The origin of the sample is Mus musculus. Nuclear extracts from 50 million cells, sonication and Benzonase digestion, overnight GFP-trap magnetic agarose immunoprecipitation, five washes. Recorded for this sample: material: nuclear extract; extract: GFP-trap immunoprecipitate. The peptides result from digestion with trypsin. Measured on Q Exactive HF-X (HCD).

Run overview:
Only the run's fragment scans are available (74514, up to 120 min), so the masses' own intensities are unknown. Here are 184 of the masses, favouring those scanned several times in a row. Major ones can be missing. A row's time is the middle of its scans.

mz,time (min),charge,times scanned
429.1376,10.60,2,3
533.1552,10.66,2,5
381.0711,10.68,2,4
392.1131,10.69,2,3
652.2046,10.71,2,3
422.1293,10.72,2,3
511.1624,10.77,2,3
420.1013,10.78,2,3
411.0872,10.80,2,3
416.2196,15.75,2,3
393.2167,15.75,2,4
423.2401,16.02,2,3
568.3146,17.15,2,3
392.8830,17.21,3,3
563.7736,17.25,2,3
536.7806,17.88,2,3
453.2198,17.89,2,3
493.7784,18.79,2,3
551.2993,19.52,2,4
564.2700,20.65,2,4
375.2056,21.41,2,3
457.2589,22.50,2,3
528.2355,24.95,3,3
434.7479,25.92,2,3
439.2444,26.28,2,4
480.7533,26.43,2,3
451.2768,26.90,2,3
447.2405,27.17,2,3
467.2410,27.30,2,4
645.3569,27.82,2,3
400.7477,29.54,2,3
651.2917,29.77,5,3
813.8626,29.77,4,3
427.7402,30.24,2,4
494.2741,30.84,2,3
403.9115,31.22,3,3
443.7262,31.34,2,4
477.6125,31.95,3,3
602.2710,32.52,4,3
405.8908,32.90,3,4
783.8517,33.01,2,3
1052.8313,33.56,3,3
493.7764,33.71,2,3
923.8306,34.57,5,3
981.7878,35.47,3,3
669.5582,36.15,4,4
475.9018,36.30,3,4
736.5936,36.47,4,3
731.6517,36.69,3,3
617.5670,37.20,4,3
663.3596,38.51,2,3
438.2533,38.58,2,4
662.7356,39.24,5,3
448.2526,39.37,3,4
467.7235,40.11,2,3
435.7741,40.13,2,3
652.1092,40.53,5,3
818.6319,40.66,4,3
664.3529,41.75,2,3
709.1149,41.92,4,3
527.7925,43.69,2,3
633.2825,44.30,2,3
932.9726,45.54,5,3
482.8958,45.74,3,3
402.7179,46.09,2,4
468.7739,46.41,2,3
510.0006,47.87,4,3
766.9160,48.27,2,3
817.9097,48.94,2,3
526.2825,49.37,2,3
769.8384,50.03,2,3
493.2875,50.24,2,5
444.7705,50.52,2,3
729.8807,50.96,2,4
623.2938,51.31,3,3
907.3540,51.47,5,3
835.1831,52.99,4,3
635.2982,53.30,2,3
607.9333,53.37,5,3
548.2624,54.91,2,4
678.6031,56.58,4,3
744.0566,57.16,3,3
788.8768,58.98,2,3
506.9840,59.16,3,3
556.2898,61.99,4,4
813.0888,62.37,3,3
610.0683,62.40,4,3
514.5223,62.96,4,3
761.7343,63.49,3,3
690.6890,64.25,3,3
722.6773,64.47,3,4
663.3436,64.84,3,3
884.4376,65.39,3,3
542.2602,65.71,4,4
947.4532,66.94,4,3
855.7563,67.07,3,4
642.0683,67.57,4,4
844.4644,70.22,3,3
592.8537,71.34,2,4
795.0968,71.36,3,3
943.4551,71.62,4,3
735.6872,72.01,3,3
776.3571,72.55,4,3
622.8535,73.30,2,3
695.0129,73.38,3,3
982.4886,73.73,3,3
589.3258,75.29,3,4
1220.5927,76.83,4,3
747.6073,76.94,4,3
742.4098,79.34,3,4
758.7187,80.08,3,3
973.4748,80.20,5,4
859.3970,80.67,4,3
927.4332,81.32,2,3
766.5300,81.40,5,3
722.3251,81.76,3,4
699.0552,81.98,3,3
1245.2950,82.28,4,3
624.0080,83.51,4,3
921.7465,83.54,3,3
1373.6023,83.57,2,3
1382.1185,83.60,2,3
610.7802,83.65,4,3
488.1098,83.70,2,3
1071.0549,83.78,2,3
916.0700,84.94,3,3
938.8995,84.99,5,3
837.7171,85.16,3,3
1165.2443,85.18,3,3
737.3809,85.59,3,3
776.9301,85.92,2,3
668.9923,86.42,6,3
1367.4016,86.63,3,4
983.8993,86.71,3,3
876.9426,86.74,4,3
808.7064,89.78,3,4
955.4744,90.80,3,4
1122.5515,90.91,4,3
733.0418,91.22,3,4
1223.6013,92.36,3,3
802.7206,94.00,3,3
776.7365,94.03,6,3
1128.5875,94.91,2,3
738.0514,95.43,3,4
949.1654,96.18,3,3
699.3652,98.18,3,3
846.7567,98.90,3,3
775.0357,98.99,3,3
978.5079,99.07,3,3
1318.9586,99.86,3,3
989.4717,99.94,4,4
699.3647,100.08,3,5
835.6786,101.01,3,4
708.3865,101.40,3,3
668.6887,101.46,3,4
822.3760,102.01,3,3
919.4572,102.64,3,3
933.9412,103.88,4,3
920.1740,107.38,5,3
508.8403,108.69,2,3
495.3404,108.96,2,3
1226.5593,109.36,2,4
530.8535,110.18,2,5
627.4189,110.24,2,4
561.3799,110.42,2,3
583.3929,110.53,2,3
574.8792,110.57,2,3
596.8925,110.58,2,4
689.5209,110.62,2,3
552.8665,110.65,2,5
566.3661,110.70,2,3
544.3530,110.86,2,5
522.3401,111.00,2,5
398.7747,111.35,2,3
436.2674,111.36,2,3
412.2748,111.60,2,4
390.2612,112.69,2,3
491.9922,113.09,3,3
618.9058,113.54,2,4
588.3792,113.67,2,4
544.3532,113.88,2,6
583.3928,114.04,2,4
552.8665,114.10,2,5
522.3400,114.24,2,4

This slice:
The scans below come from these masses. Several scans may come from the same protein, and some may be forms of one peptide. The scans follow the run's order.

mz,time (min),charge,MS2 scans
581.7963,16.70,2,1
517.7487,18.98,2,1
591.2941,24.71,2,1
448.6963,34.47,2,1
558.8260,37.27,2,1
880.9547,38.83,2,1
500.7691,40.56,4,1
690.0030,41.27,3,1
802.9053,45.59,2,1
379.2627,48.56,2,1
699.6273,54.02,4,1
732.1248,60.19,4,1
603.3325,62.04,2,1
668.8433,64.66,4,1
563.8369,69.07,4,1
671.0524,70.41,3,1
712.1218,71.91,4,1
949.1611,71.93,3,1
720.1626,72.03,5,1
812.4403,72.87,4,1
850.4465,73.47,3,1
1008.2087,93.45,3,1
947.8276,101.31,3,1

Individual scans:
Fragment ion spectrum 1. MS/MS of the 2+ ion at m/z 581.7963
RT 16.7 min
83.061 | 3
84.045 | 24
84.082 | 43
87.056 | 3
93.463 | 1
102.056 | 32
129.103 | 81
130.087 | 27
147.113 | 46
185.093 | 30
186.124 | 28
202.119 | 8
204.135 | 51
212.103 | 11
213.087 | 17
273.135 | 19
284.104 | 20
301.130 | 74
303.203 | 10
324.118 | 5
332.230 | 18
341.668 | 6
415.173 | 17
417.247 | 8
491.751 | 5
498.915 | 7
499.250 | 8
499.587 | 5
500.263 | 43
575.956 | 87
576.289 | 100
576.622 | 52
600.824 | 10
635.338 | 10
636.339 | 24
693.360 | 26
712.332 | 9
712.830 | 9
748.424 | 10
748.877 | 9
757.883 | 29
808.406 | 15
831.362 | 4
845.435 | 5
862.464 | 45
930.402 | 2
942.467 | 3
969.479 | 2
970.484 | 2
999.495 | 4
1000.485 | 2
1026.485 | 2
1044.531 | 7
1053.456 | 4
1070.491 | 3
Best candidate: YHNLSTDGKK (0.99)
From: Developmental pluripotency-associated protein 2 (Dppa2, Q9CWH0)
Peak labels: 147.113 = y1, 332.230 = y3, 635.338 = y6, 748.424 = y7, 862.464 = y8, 500.263 = y9²⁺, 301.130 = b2, 415.173 = b3, 831.362 = b7, 129.103 = y1-H2O, 130.087 = y1-NH3, 845.435 = y8-NH3, 491.751 = y9-NH3²⁺, 273.135 = a2, 84.082 = imm(K-NH3), 87.056 = imm(N)

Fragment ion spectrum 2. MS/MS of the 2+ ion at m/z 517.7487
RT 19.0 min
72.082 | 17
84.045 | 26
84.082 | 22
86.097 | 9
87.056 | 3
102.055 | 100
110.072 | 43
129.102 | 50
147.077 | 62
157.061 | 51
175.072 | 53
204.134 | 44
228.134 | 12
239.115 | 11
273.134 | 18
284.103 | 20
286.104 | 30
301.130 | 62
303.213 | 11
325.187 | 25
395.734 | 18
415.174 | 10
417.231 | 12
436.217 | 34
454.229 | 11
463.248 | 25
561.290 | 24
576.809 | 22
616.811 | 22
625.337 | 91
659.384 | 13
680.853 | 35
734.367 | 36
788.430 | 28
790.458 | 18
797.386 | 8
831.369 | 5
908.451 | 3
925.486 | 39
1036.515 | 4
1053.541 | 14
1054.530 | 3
Against scan 1, this peptide measures about 128.10 Da lighter. Recurring here: scan 1's b2, b3 and b7. Moved by the same mass, divided by the ion's charge: scan 1's y3 to 204.134 (y2 here), y8 to 734.367 (y7 here), y9²⁺ to 436.217 (y8²⁺ here).
Best candidate: YHNLSTDGK (0.98)
From: Developmental pluripotency-associated protein 2 (Dppa2, Q9CWH0)
Peak labels: 204.134 = y2, 734.367 = y7, 436.217 = y8²⁺, 301.130 = b2, 415.174 = b3, 831.369 = b7, 129.102 = y1-H2O, 273.134 = a2, 84.082 = imm(K-NH3), 86.097 = imm(L/I), 87.056 = imm(N), 110.072 = imm(H)
Apparently also in the isolation window: SSEPVQHEENIRK, 3+, precursor 518.26. Ions: 175.072 = b2, 303.213 = y2, 659.384 = y5, 788.430 = y6, 925.486 = y7, 1053.541 = y8

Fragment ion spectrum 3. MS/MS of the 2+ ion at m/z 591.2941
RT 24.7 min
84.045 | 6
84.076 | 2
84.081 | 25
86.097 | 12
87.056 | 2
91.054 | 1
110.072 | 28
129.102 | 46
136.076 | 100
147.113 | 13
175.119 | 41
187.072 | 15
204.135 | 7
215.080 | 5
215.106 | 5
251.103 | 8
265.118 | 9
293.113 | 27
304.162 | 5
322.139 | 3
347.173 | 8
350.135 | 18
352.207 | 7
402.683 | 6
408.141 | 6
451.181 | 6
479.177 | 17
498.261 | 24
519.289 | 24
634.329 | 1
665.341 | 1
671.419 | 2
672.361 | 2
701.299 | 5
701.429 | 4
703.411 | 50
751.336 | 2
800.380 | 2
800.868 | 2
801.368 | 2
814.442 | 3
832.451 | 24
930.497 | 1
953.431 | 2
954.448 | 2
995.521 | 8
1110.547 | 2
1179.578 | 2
Best candidate: ADYEIASKER (0.99)
From: Putative RNA-binding protein Luc7-like 1 (Luc7l, Q9CYI4)
Peak labels: 175.119 = y1, 304.162 = y2, 519.289 = y4, 703.411 = y6, 352.207 = y6²⁺, 832.451 = y7, 995.521 = y8, 498.261 = y8²⁺, 1110.547 = y9, 187.072 = b2, 350.135 = b3, 479.177 = b4, 814.442 = y7-H2O, 322.139 = a3, 451.181 = a4, 265.118 = int(YE-CO), 293.113 = int(YE), 408.141 = int(DYE), 84.045 = imm(E-H2O), 84.081 = imm(K-NH3), 86.097 = imm(L/I), 136.076 = imm(Y)

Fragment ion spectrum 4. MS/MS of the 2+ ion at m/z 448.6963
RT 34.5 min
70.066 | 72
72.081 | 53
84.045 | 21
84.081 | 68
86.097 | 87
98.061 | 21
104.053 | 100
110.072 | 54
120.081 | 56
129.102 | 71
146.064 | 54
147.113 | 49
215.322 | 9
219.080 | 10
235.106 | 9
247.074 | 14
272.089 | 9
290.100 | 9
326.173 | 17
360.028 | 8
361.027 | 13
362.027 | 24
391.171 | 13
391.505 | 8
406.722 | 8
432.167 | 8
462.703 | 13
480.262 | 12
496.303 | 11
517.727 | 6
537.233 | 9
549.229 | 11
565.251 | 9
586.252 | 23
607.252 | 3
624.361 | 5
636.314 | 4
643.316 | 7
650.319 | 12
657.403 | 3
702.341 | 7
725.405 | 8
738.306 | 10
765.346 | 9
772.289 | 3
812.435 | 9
Best candidate: MDLGECTK (0.98)
From: Putative RNA-binding protein Luc7-like 1 (Luc7l, Q9CYI4)
Peak labels: 147.113 = y1, 537.233 = y5, 650.319 = y6, 765.346 = y7, 247.074 = b2, 129.102 = y1-H2O, 219.080 = a2, 84.045 = imm(E-H2O), 84.081 = imm(K-NH3), 86.097 = imm(L/I), 104.053 = imm(M)

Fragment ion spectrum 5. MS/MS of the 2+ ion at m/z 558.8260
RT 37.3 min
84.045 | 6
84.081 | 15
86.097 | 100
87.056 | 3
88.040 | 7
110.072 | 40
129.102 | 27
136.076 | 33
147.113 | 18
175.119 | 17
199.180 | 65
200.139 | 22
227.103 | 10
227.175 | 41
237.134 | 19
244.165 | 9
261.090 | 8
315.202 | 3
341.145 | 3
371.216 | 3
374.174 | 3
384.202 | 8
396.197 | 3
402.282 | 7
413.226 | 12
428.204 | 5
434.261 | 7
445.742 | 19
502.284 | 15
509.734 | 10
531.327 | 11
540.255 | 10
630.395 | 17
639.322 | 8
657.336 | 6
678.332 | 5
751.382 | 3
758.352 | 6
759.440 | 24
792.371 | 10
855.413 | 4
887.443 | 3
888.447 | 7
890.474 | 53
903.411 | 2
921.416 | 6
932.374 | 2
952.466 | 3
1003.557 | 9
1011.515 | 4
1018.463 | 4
Best candidate: ILMEVEKVR (0.99)
From: Putative RNA-binding protein Luc7-like 1 (Luc7l, Q9CYI4)
Peak labels: 175.119 = y1, 402.282 = y3, 531.327 = y4, 630.395 = y5, 759.440 = y6, 890.474 = y7, 445.742 = y7²⁺, 1003.557 = y8, 502.284 = y8²⁺, 227.175 = b2, 371.216 = y6-H2O²⁺, 413.226 = b7-H2O²⁺, 199.180 = a2, 261.090 = int(ME), 374.174 = int(LME), 84.045 = imm(E-H2O), 84.081 = imm(K-NH3), 86.097 = imm(L/I)
Apparently also in the isolation window: VHFSSVPENEDSSLK, 3+, precursor 558.94. Ions: 147.113 = y1, 237.134 = b2, 384.202 = b3, 434.261 = y4, 657.336 = b6, 678.332 = y6, 792.371 = y7, 921.416 = y8, 1018.463 = y9

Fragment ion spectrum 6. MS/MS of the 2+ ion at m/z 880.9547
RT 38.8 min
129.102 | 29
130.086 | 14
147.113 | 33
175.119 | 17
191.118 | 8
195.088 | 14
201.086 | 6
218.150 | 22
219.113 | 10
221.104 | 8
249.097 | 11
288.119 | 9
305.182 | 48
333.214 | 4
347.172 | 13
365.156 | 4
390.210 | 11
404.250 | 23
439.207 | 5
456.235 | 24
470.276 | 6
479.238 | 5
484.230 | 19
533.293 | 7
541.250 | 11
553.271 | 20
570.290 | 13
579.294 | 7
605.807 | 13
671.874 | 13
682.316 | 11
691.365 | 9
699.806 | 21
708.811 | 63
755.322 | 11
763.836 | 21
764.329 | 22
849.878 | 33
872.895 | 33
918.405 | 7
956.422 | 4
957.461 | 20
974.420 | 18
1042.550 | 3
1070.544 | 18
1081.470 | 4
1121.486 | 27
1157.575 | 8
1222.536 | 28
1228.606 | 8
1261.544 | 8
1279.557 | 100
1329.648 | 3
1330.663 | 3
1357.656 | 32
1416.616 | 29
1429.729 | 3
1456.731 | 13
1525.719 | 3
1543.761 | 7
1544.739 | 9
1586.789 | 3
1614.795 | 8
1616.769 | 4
Best candidate: RLAETQEEISAEVSAK (0.99)
From: Putative RNA-binding protein Luc7-like 1 (Luc7l, Q9CYI4)
Peak labels: 147.113 = y1, 218.150 = y2, 305.182 = y3, 404.250 = y4, 533.293 = y5, 691.365 = y7, 470.276 = b4, 957.461 = b8, 479.238 = b8²⁺, 1070.544 = b9, 1157.575 = b10, 579.294 = b10²⁺, 1228.606 = b11, 1357.656 = b12, 1456.731 = b13, 1543.761 = b14, 1614.795 = b15, 129.102 = y1-H2O, 130.086 = y1-NH3, 1586.789 = y15-H2O, 570.290 = b10-H2O²⁺, 605.807 = b11-H2O²⁺, 1042.550 = a9, 288.119 = int(SAE)
Apparently also in the isolation window: FAQHGTFEYEYSQR, 2+, precursor 881.89. Ions: 175.119 = y1, 219.113 = b2, 347.172 = b3, 390.210 = y3, 484.230 = b4, 541.250 = b5, 553.271 = y4, 682.316 = y5, 918.405 = b8, 974.420 = y7, 1081.470 = b9, 1121.486 = y8, 1222.536 = y9, 1279.557 = y10, 1416.616 = y11

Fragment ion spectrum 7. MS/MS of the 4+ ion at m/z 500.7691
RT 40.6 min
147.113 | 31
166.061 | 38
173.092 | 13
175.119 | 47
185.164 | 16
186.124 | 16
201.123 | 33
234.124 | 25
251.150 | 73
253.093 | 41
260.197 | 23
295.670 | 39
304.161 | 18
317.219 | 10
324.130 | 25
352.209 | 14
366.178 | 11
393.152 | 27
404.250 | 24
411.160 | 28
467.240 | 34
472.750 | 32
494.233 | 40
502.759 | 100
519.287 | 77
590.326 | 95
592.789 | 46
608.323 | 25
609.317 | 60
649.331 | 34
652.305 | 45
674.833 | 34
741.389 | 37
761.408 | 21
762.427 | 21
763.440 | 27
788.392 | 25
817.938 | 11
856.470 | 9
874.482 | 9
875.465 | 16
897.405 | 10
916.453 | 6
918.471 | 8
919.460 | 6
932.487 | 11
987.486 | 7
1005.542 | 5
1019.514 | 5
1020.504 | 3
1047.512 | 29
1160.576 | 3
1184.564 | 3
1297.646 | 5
Against scan 3, the neutral mass is about 818.47 Da heavier. The peaks in common include that scan's y1, y2, y4 and y6²⁺. Shifted by that mass: scan 3's b2 to 1005.542 (b9 here), b4 to 1297.646 (b11 here).
Best candidate: IHDLALRADYEIASKER (0.99)
From: Putative RNA-binding protein Luc7-like 1 (Luc7l, Q9CYI4)
Peak labels: 175.119 = y1, 304.161 = y2, 519.287 = y4, 590.326 = y5, 295.670 = y5²⁺, 352.209 = y6²⁺, 761.408 = y13²⁺, 817.938 = y14²⁺, 875.465 = y15²⁺, 251.150 = b2, 366.178 = b3, 1005.542 = b9, 1297.646 = b11, 649.331 = b11²⁺, 741.389 = b13²⁺, 609.317 = b16³⁺

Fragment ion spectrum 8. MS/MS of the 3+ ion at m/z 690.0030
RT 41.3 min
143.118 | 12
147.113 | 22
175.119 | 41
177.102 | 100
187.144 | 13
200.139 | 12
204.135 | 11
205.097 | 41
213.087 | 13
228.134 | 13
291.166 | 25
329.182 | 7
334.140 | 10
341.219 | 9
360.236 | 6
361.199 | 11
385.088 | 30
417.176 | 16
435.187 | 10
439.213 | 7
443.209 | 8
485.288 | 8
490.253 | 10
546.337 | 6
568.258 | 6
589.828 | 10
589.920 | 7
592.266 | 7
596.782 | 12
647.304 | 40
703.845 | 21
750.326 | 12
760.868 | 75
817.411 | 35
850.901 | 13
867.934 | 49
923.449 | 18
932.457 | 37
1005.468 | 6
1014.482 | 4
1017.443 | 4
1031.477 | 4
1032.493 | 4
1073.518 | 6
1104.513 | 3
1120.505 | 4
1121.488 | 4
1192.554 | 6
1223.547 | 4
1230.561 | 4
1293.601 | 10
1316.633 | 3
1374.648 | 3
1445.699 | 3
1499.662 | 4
Best candidate: GFETINITSNRESEAQSGK (0.99)
From: Ubiquitin carboxyl-terminal hydrolase 26 (Usp26, Q99MX1)
Peak labels: 147.113 = y1, 204.135 = y2, 291.166 = y3, 1192.554 = y11, 596.782 = y11²⁺, 1293.601 = y12, 647.304 = y12²⁺, 703.845 = y13²⁺, 760.868 = y14²⁺, 817.411 = y15²⁺, 867.934 = y16²⁺, 932.457 = y17²⁺, 205.097 = b2, 334.140 = b3, 435.187 = b4, 923.449 = y17-H2O²⁺, 417.176 = b4-H2O, 177.102 = a2, 200.139 = int(IN-CO), 228.134 = int(IN), 329.182 = int(TIN), 341.219 = int(INI)

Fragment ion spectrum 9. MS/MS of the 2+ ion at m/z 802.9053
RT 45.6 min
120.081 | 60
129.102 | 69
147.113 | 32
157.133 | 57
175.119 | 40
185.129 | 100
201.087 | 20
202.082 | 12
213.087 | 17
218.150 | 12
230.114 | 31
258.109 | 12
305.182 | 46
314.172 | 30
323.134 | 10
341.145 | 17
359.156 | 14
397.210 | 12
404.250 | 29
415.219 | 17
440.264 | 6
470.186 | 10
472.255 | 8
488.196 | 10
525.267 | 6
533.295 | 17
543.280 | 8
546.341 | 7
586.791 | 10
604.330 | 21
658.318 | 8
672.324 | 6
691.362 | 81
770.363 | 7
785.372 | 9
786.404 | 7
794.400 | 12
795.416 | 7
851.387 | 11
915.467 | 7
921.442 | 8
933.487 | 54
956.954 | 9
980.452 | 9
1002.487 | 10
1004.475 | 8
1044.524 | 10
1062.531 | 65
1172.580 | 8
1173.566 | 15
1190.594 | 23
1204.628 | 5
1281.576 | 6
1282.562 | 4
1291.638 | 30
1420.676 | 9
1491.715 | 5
Compared with scan 6, this peptide measures about 156.10 Da lighter. The peaks in common include scan 6's y1, y2, y3, y4, y5 and y7. Shifted by that mass: that scan's b4 to 314.172 (b3 here).
Best candidate: LAETQEEISAEVSAK (0.99)
From: Putative RNA-binding protein Luc7-like 1 (Luc7l, Q9CYI4)
Peak labels: 147.113 = y1, 218.150 = y2, 305.182 = y3, 404.250 = y4, 533.295 = y5, 604.330 = y6, 691.362 = y7, 933.487 = y9, 1062.531 = y10, 1190.594 = y11, 1291.638 = y12, 1420.676 = y13, 1491.715 = y14, 185.129 = b2, 314.172 = b3, 415.219 = b4, 543.280 = b5, 672.324 = b6, 129.102 = y1-H2O, 1044.524 = y10-H2O, 1172.580 = y11-H2O, 1173.566 = y11-NH3, 586.791 = y11-H2O²⁺, 397.210 = b4-H2O, 525.267 = b5-H2O, 157.133 = a2, 794.400 = prec-NH3²⁺, 201.087 = int(AE), 230.114 = int(TQ), 258.109 = int(QE), 341.145 = int(ETQ-H2O), 359.156 = int(ETQ), 488.196 = int(ETQE)

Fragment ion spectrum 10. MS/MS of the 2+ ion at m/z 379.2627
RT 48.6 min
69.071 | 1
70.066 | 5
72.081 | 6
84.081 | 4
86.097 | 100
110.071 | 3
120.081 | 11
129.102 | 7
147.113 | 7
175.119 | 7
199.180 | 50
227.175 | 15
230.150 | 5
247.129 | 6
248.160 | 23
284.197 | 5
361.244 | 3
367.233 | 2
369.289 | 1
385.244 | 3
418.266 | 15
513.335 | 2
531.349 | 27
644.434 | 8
Best candidate: LLIGITK (0.99)
From: Ubiquitin carboxyl-terminal hydrolase 26 (Usp26, Q99MX1)
Peak labels: 147.113 = y1, 248.160 = y2, 361.244 = y3, 418.266 = y4, 531.349 = y5, 644.434 = y6, 227.175 = b2, 129.102 = y1-H2O, 230.150 = y2-H2O, 513.335 = y5-H2O, 199.180 = a2, 284.197 = int(LIG), 385.244 = int(IGIT), 84.081 = imm(K-NH3), 86.097 = imm(L/I)

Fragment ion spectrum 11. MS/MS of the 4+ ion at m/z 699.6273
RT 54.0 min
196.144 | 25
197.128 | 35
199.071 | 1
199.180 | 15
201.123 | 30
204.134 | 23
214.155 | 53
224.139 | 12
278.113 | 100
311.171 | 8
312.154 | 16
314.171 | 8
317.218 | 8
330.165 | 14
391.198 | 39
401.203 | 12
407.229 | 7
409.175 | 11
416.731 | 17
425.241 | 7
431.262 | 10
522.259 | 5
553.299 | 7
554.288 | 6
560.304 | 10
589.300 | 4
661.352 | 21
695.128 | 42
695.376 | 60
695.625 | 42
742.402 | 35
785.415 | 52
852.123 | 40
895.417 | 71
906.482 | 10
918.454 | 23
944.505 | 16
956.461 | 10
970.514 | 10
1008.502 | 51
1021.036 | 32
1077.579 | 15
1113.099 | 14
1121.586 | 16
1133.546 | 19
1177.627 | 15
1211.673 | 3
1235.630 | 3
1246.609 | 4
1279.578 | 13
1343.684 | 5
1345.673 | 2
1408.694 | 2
Best candidate: QISLEALTQSRPKPISQEQTENLGK (0.99)
From: Ubiquitin carboxyl-terminal hydrolase 26 (Usp26, Q99MX1)
Peak labels: 204.134 = y2, 317.218 = y3, 431.262 = y4, 560.304 = y5, 661.352 = y6, 918.454 = y8, 1133.546 = y10, 1343.684 = y12, 906.482 = y16²⁺, 970.514 = y17²⁺, 1021.036 = y18²⁺, 1077.579 = y19²⁺, 1113.099 = y20²⁺, 742.402 = y20³⁺, 1177.627 = y21²⁺, 785.415 = y21³⁺, 852.123 = y23³⁺, 224.139 = b2-H2O, 311.171 = b3-H2O, 312.154 = b3-NH3, 425.241 = b4-NH3, 553.299 = b5-H2O, 554.288 = b5-NH3, 214.155 = a2, 695.128 = prec-H2O⁴⁺, 695.376 = prec-NH3⁴⁺, 201.123 = int(IS), 314.171 = int(LEA), 330.165 = int(SLE), 401.203 = int(SLEA), 695.625 = prec-NH3⁴⁺ 13C
Apparently also in the isolation window: YNILGTNTIM(ox)DK, 2+, precursor 699.85. Ions: 278.113 = b2, 391.198 = b3, 409.175 = y3, 522.259 = y4, 895.417 = y8, 1008.502 = y9, 1121.586 = y10, 1235.630 = y11

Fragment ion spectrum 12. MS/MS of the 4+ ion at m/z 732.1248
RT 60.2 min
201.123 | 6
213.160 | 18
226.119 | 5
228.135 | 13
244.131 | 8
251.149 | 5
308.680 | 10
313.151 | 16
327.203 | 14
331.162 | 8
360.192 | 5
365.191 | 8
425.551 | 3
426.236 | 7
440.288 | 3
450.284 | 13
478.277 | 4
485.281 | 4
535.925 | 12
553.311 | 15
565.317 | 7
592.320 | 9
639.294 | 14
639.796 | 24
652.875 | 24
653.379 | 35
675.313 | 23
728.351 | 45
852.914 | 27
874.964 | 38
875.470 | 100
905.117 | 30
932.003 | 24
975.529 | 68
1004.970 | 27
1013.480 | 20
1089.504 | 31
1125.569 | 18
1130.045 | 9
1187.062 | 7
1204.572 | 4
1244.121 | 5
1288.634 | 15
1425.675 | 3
Best candidate: LVNIINHIGNSPNGGHYINDAFDFKR (0.90)
From: Ubiquitin carboxyl-terminal hydrolase 26 (Usp26, Q99MX1)
Peak labels: 450.284 = y3, 1125.569 = y9, 1288.634 = y10, 1004.970 = y18²⁺, 1130.045 = y20²⁺, 1187.062 = y21²⁺, 905.117 = y24³⁺, 213.160 = b2, 327.203 = b3, 440.288 = b4, 365.191 = int(INH), 478.277 = int(IINH)

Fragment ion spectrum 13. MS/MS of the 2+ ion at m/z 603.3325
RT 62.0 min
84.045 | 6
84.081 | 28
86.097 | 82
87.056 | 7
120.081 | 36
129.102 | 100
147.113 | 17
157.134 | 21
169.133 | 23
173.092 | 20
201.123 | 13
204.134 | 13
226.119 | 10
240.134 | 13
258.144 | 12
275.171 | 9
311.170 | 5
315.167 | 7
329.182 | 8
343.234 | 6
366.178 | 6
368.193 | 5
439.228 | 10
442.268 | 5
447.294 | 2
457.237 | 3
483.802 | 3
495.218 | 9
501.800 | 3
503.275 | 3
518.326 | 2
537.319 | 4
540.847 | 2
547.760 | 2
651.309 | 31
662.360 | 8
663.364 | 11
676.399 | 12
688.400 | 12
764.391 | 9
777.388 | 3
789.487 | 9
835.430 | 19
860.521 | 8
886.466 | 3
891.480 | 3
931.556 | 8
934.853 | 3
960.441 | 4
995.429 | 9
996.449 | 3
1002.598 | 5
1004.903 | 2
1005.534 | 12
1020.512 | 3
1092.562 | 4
Best candidate: LSGLALPDYTR (0.99)
From: Histone-lysine N-methyltransferase, H3 lysine-79 specific (Dot1l, H9LAN6)
Peak labels: 439.228 = y3, 651.309 = y5, 764.391 = y6, 835.430 = y7, 1005.534 = y9, 503.275 = y9²⁺, 1092.562 = y10, 201.123 = b2, 258.144 = b3, 442.268 = b5, 240.134 = b3-H2O, 329.182 = int(SGLA), 86.097 = imm(L/I)

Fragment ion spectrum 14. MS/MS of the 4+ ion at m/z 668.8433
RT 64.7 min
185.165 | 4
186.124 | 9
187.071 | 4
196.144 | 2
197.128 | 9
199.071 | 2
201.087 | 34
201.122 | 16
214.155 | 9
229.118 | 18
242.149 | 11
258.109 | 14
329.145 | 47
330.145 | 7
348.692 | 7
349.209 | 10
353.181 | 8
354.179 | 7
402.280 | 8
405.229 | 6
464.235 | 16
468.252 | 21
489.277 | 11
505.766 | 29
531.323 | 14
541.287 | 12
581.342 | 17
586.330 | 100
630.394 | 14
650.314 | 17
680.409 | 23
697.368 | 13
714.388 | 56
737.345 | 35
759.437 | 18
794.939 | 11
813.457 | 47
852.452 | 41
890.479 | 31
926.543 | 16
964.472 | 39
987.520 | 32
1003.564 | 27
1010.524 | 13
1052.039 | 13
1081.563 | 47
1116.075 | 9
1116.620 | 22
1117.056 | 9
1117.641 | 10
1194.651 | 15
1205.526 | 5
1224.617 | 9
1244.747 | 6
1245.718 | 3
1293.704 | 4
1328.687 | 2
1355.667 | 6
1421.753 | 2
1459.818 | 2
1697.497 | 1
Relative to scan 5, the neutral mass is about 1555.71 Da heavier. Shared peaks include scan 5's y3, y4, y5, y6, y7 and y8.
Best candidate: AEQLGAEGNVDESQKILMEVEKVR (0.99)
From: Putative RNA-binding protein Luc7-like 1 (Luc7l, Q9CYI4)
Peak labels: 402.280 = y3, 531.323 = y4, 630.394 = y5, 759.437 = y6, 890.479 = y7, 1003.564 = y8, 1244.747 = y10, 1459.818 = y12, 794.939 = y13²⁺, 852.452 = y14²⁺, 987.520 = y17²⁺, 1052.039 = y18²⁺, 1116.075 = y20²⁺, 201.087 = b2, 329.145 = b3, 242.149 = int(LGA), 258.109 = int(GAE)
Apparently also in the isolation window: IDASKNEEDEGKMFIGGLSWDTTK, 4+, precursor 668.57. Ions: 229.118 = b2, 349.209 = y3, 464.235 = y4, 650.314 = y5, 737.345 = y6, 964.472 = y9, 1355.667 = y12

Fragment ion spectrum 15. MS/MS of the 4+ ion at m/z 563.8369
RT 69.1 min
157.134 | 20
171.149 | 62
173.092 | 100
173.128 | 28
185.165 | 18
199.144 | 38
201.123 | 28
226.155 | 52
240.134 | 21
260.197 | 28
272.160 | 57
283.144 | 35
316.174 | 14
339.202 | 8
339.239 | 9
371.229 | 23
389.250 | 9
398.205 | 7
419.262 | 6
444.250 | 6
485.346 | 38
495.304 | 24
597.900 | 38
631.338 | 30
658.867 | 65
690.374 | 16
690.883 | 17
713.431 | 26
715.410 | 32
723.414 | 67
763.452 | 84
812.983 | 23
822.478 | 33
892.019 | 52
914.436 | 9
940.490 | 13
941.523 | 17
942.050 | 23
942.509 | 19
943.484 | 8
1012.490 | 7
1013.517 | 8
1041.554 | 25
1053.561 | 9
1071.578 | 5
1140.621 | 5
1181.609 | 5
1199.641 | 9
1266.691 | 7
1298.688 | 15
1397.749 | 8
Best candidate: TAVVVGTVTDDVRILEVPKLK (0.90)
From: Large ribosomal subunit protein eL18 (Rpl18, P35980)
Peak labels: 260.197 = y2, 485.346 = y4, 597.900 = y10²⁺, 763.452 = y13²⁺, 812.983 = y14²⁺, 892.019 = y16²⁺, 173.092 = b2, 272.160 = b3, 371.229 = b4, 339.239 = int(PKL)

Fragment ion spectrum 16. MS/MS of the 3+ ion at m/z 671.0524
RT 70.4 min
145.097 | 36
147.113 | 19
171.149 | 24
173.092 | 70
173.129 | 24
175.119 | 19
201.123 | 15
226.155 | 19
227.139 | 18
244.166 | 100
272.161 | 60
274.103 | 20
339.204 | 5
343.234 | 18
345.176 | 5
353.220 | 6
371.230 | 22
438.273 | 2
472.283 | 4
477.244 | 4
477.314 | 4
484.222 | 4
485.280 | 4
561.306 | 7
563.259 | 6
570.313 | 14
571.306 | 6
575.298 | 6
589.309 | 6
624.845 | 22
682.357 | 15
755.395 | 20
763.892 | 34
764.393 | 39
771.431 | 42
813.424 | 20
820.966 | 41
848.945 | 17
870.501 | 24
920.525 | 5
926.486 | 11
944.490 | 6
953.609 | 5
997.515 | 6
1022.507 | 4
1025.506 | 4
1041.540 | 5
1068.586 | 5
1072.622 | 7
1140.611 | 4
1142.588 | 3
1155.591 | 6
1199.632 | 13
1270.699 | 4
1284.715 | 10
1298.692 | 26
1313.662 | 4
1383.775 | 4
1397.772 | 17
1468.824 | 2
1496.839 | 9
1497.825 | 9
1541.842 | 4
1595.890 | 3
Against scan 15, the neutral mass is about 241.18 Da lighter. Recurring here: that scan's b2, b3 and b4. Shifted by that mass, divided by the ion's charge: that scan's y4 to 244.166 (y2 here), y10²⁺ to 477.314 (y8²⁺ here), y16²⁺ to 771.431 (y14²⁺ here).
Best candidate: TAVVVGTVTDDVRILEVPK (0.99)
From: Large ribosomal subunit protein eL18 (Rpl18, P35980)
Peak labels: 147.113 = y1, 244.166 = y2, 343.234 = y3, 953.609 = y8, 477.314 = y8²⁺, 1284.715 = y11, 1383.775 = y12, 1541.842 = y14, 771.431 = y14²⁺, 820.966 = y15²⁺, 870.501 = y16²⁺, 173.092 = b2, 272.161 = b3, 371.230 = b4, 226.155 = y2-H2O, 227.139 = y2-NH3, 353.220 = b4-H2O, 145.097 = a2, 173.129 = int(TV-CO), 201.123 = int(TV)

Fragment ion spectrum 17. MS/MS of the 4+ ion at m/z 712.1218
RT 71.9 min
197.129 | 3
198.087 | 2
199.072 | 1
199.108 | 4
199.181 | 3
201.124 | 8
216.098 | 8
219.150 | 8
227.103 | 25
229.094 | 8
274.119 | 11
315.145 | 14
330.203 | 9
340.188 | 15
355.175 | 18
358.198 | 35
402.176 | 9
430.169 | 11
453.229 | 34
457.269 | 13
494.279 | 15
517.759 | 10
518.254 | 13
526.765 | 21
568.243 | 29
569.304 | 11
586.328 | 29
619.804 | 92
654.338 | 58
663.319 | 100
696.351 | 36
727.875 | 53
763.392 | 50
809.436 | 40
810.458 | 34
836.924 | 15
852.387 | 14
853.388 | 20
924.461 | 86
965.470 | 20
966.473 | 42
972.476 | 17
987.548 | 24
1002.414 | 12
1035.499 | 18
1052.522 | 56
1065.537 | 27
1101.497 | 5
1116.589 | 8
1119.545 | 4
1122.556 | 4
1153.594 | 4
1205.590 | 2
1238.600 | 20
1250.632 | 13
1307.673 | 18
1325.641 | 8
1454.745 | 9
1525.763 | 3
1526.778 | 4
Best candidate: IANTSVIFVNNFAFGPEVDHQLKER (0.90)
From: Histone-lysine N-methyltransferase, H3 lysine-79 specific (Dot1l, H9LAN6)
Peak labels: 810.458 = y6, 1153.594 = y9, 1250.632 = y10, 1307.673 = y11, 654.338 = y11²⁺, 1454.745 = y12, 727.875 = y12²⁺, 1525.763 = y13, 763.392 = y13²⁺, 836.924 = y14²⁺, 586.328 = b6, 1065.537 = y18-NH3²⁺, 1526.778 = y13 13C
Apparently also in the isolation window: VSWQDLKDFMR, 2+, precursor 712.85. Ions: 453.229 = y3, 696.351 = y5, 809.436 = y6, 924.461 = y7, 972.476 = b8, 1052.522 = y8, 1119.545 = b9, 1238.600 = y9

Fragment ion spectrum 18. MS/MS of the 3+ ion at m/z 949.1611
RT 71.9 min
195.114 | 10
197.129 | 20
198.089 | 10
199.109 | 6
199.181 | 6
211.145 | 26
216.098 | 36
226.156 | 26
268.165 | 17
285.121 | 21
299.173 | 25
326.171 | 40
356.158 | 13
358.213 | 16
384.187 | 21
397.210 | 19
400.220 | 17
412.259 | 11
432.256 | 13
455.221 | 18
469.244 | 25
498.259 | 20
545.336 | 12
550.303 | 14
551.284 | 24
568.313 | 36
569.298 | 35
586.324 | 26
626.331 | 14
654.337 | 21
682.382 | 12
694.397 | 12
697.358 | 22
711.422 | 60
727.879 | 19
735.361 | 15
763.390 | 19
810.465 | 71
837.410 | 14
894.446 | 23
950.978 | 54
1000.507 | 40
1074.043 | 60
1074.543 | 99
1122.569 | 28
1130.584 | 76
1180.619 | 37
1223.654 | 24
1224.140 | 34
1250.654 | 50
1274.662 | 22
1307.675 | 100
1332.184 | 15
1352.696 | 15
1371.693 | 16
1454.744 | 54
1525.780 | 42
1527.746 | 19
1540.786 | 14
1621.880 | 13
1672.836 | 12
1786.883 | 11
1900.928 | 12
Same neutral mass as scan 17, in a different charge state and at about the same time. Recurring here: scan 17's y6, y10, y11, y11²⁺, y12, y12²⁺, y13 and y13²⁺.
Best candidate: IANTSVIFVNNFAFGPEVDHQLKER (0.99)
From: Histone-lysine N-methyltransferase, H3 lysine-79 specific (Dot1l, H9LAN6)
Peak labels: 432.256 = y3, 545.336 = y4, 810.465 = y6, 1250.654 = y10, 1307.675 = y11, 654.337 = y11²⁺, 1454.744 = y12, 727.879 = y12²⁺, 1525.780 = y13, 763.390 = y13²⁺, 1672.836 = y14, 1786.883 = y15, 1900.928 = y16, 950.978 = y16²⁺, 1000.507 = y17²⁺, 1074.043 = y18²⁺, 1130.584 = y19²⁺, 299.173 = b3, 400.220 = b4, 586.324 = b6, 469.244 = b5-H2O, 568.313 = b6-H2O, 569.298 = b6-NH3, 682.382 = b7-NH3, 198.089 = int(NT-H2O), 216.098 = int(NT), 326.171 = int(PEV), 1074.543 = y18²⁺ 13C

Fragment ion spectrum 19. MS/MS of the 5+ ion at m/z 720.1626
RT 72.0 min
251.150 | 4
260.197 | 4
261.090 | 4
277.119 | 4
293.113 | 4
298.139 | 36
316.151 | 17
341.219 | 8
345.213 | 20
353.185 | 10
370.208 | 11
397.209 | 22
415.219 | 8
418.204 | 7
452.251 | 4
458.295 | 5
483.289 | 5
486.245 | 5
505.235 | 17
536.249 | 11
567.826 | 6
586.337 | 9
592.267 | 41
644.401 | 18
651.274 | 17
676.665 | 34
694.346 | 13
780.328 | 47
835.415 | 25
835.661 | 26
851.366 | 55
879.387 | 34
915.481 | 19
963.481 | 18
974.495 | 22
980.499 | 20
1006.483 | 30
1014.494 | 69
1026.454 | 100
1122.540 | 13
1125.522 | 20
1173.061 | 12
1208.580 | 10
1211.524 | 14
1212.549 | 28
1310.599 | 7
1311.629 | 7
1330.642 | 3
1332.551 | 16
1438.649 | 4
Best candidate: none found
Several fragments fit a peptide of similar m/z: DLSVFEVDGNMSK, 2+, precursor 720.84. Ions: 316.151 = b3, 415.219 = b4, 536.249 = y5, 651.274 = y6, 879.387 = y8, 1026.454 = y9, 1125.522 = y10, 1212.549 = y11

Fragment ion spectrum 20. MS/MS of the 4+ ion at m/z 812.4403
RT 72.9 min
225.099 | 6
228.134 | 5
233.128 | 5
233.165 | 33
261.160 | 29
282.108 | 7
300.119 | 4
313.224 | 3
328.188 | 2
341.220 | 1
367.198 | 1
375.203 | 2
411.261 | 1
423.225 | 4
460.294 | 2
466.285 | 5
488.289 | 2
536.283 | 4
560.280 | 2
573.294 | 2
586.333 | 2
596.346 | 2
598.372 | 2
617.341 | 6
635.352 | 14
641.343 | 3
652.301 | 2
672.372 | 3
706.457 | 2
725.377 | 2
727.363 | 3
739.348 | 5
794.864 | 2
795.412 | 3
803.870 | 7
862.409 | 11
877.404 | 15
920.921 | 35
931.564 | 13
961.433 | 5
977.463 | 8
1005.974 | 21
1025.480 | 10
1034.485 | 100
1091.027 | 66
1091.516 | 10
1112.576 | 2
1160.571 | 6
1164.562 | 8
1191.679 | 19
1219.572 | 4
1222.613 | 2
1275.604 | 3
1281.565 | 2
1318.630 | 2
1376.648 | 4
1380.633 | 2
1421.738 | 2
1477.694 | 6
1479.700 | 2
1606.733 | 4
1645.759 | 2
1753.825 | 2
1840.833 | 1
Best candidate: HSPTLVPTATKPDAVQPDSLPYPQYLAVIK (0.60) / other (0.40)
From: Mediator of RNA polymerase II transcription subunit 29 (Med29, Q9DB91), if the peptide is right
Peak labels: 706.457 = y6, 931.564 = y8, 466.285 = y8²⁺, 1191.679 = y10, 596.346 = y10²⁺, 225.099 = b2, 536.283 = b5, 635.352 = b6, 617.341 = b6-H2O

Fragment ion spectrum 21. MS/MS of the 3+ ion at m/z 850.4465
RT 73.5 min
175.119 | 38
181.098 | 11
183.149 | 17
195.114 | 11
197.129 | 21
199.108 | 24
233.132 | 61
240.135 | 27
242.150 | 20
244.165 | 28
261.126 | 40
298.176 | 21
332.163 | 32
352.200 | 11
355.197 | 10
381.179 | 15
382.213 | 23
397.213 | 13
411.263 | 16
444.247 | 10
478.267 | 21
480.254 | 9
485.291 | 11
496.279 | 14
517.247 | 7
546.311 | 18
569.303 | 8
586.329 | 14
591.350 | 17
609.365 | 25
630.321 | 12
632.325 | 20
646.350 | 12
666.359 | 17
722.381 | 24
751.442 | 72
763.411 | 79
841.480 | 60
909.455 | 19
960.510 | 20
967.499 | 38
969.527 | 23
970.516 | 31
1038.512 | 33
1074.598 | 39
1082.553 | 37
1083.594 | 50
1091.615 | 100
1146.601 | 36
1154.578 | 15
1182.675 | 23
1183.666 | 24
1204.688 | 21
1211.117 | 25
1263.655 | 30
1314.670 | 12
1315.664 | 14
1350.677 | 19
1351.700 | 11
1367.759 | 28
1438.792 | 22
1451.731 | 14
Best candidate: KEESGVLEILTSPKESTFAAWAR (0.90)
From: Developmental pluripotency-associated protein 2 (Dppa2, Q9CWH0)
Peak labels: 175.119 = y1, 909.455 = y8, 1038.512 = y9, 1263.655 = y11, 632.325 = y11²⁺, 1350.677 = y12, 1451.731 = y13, 960.510 = y17²⁺, 1146.601 = y21²⁺, 1211.117 = y22²⁺, 630.321 = b6, 240.135 = b2-H2O, 967.499 = b9-H2O, 355.197 = int(PKE)

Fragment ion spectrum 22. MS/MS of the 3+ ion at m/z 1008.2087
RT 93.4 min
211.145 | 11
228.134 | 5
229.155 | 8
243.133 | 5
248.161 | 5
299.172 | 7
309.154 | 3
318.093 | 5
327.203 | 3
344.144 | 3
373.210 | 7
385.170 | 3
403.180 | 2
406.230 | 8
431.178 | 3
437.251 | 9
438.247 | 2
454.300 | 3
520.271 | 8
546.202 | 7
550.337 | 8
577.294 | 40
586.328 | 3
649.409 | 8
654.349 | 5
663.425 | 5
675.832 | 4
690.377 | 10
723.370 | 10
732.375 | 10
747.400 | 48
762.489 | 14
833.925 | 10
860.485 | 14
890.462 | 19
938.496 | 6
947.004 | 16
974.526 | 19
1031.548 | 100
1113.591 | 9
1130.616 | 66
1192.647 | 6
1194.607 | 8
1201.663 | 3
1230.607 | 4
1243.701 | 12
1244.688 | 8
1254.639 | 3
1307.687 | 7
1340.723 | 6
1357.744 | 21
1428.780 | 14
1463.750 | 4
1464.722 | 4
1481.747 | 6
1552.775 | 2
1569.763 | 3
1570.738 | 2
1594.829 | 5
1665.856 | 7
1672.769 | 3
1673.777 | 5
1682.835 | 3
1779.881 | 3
Best candidate: LPPNKLVSDDLDSSLANLVGNLGIGNGTTK (0.99)
From: Phosphatidylinositol-binding clathrin assembly protein (Picalm, Q7M6Y3)
Peak labels: 248.161 = y2, 406.230 = y4, 520.271 = y5, 577.294 = y6, 690.377 = y7, 747.400 = y8, 860.485 = y9, 974.526 = y10, 1031.548 = y11, 1130.616 = y12, 1243.701 = y13, 1357.744 = y14, 1428.780 = y15, 211.145 = b2, 550.337 = b5, 663.425 = b6, 762.489 = b7, 1192.647 = b11, 1307.687 = b12, 654.349 = b12²⁺, 1481.747 = b14, 1594.829 = b15, 1665.856 = b16, 890.462 = b17²⁺, 947.004 = b18²⁺, 1113.591 = y12-NH3, 1340.723 = y14-NH3, 1463.750 = b14-H2O, 1464.722 = b14-NH3, 732.375 = b14-H2O²⁺, 938.496 = b18-NH3²⁺, 228.134 = int(NL), 299.172 = int(LAN), 309.154 = int(PPN), 318.093 = int(SDD), 327.203 = int(NLV), 344.144 = int(DDL), 403.180 = int(LDSS), 431.178 = int(SDDL), 437.251 = int(PPNK)

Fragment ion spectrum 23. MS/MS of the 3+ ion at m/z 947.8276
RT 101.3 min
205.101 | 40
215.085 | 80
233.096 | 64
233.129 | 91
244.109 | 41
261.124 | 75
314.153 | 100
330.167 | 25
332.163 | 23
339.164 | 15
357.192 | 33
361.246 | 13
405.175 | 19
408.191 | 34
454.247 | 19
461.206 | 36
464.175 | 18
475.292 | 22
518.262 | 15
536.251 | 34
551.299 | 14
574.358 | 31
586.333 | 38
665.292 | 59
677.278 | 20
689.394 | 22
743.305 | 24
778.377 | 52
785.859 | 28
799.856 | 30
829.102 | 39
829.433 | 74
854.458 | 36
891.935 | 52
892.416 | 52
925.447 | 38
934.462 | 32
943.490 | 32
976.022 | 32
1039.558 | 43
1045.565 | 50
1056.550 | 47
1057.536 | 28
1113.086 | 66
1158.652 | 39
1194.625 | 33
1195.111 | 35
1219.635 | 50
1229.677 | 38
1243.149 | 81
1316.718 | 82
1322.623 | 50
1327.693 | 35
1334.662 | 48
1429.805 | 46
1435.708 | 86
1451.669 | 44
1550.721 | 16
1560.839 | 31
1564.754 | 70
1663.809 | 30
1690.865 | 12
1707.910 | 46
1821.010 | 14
Best candidate: IGWPYFQEIFMLSALNNKDVNTLK (0.99)
From: GTPase Era, mitochondrial (Eral1, Q9CZU4)
Peak labels: 361.246 = y3, 475.292 = y4, 574.358 = y5, 689.394 = y6, 1045.565 = y9, 1158.652 = y10, 1229.677 = y11, 1316.718 = y12, 1429.805 = y13, 1560.839 = y14, 1707.910 = y15, 854.458 = y15²⁺, 1821.010 = y16, 1039.558 = y18²⁺, 1113.086 = y19²⁺, 1194.625 = y20²⁺, 1243.149 = y21²⁺, 829.102 = y21³⁺, 357.192 = b3, 454.247 = b4, 1690.865 = y15-NH3, 1327.693 = y22-NH3²⁺, 314.153 = int(MLS-H2O), 332.163 = int(MLS), 408.191 = int(PYF), 518.262 = int(FQEI), 536.251 = int(PYFQ), 665.292 = int(PYFQE), 778.377 = int(PYFQEI), 829.433 = y21³⁺ 13C

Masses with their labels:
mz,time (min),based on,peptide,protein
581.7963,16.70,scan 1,YHNLSTDGKK,Dppa2
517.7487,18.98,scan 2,YHNLSTDGK,Dppa2
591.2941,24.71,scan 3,ADYEIASKER,Luc7l
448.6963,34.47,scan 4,MDLGECTK,Luc7l
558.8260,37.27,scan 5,ILMEVEKVR,Luc7l
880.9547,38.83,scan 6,RLAETQEEISAEVSAK,Luc7l
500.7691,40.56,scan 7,IHDLALRADYEIASKER,Luc7l
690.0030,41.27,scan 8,GFETINITSNRESEAQSGK,Usp26
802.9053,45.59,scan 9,LAETQEEISAEVSAK,Luc7l
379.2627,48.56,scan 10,LLIGITK,Usp26
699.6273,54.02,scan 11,QISLEALTQSRPKPISQEQTENLGK,Usp26
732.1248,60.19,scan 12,LVNIINHIGNSPNGGHYINDAFDFKR,Usp26
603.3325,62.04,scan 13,LSGLALPDYTR,Dot1l
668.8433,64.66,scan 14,AEQLGAEGNVDESQKILMEVEKVR,Luc7l
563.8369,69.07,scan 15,TAVVVGTVTDDVRILEVPKLK,Rpl18
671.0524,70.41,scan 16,TAVVVGTVTDDVRILEVPK,Rpl18
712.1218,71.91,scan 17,IANTSVIFVNNFAFGPEVDHQLKER,Dot1l
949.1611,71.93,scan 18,IANTSVIFVNNFAFGPEVDHQLKER,Dot1l
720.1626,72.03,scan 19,no label,-
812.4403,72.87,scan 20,HSPTLVPTATKPDAVQPDSLPYPQYLAVIK (uncertain),"Med29, if the peptide is right"
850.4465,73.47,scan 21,KEESGVLEILTSPKESTFAAWAR,Dppa2
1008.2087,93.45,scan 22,LPPNKLVSDDLDSSLANLVGNLGIGNGTTK,Picalm
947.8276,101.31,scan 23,IGWPYFQEIFMLSALNNKDVNTLK,Eral1

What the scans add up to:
- Scans 1, 2 and 21: 3 peptides of Developmental pluripotency-associated protein 2 (Dppa2, Q9CWH0). These scans cover residues 99-108 and 160-182 of its 301 residues.
- Scans 3, 4, 5, 6, 7, 9 and 14: 7 peptides of Putative RNA-binding protein Luc7-like 1 (Luc7l, Q9CYI4). These scans cover residues 54-78, 107-122 and 140-163 of its 371 residues.
- Scans 8, 10, 11 and 12: 4 peptides of Ubiquitin carboxyl-terminal hydrolase 26 (Usp26, Q99MX1). These scans cover residues 351-357, 588-606, 678-702 and 756-781 of its 835 residues.
- Scans 13, 17 and 18: 2 peptides of Histone-lysine N-methyltransferase, H3 lysine-79 specific (Dot1l, H9LAN6). These scans cover residues 232-256 and 761-771 of its 1736 residues.
- Scans 15 and 16: 2 peptides of Large ribosomal subunit protein eL18 (Rpl18, P35980). These scans cover residues 79-99 of its 188 residues.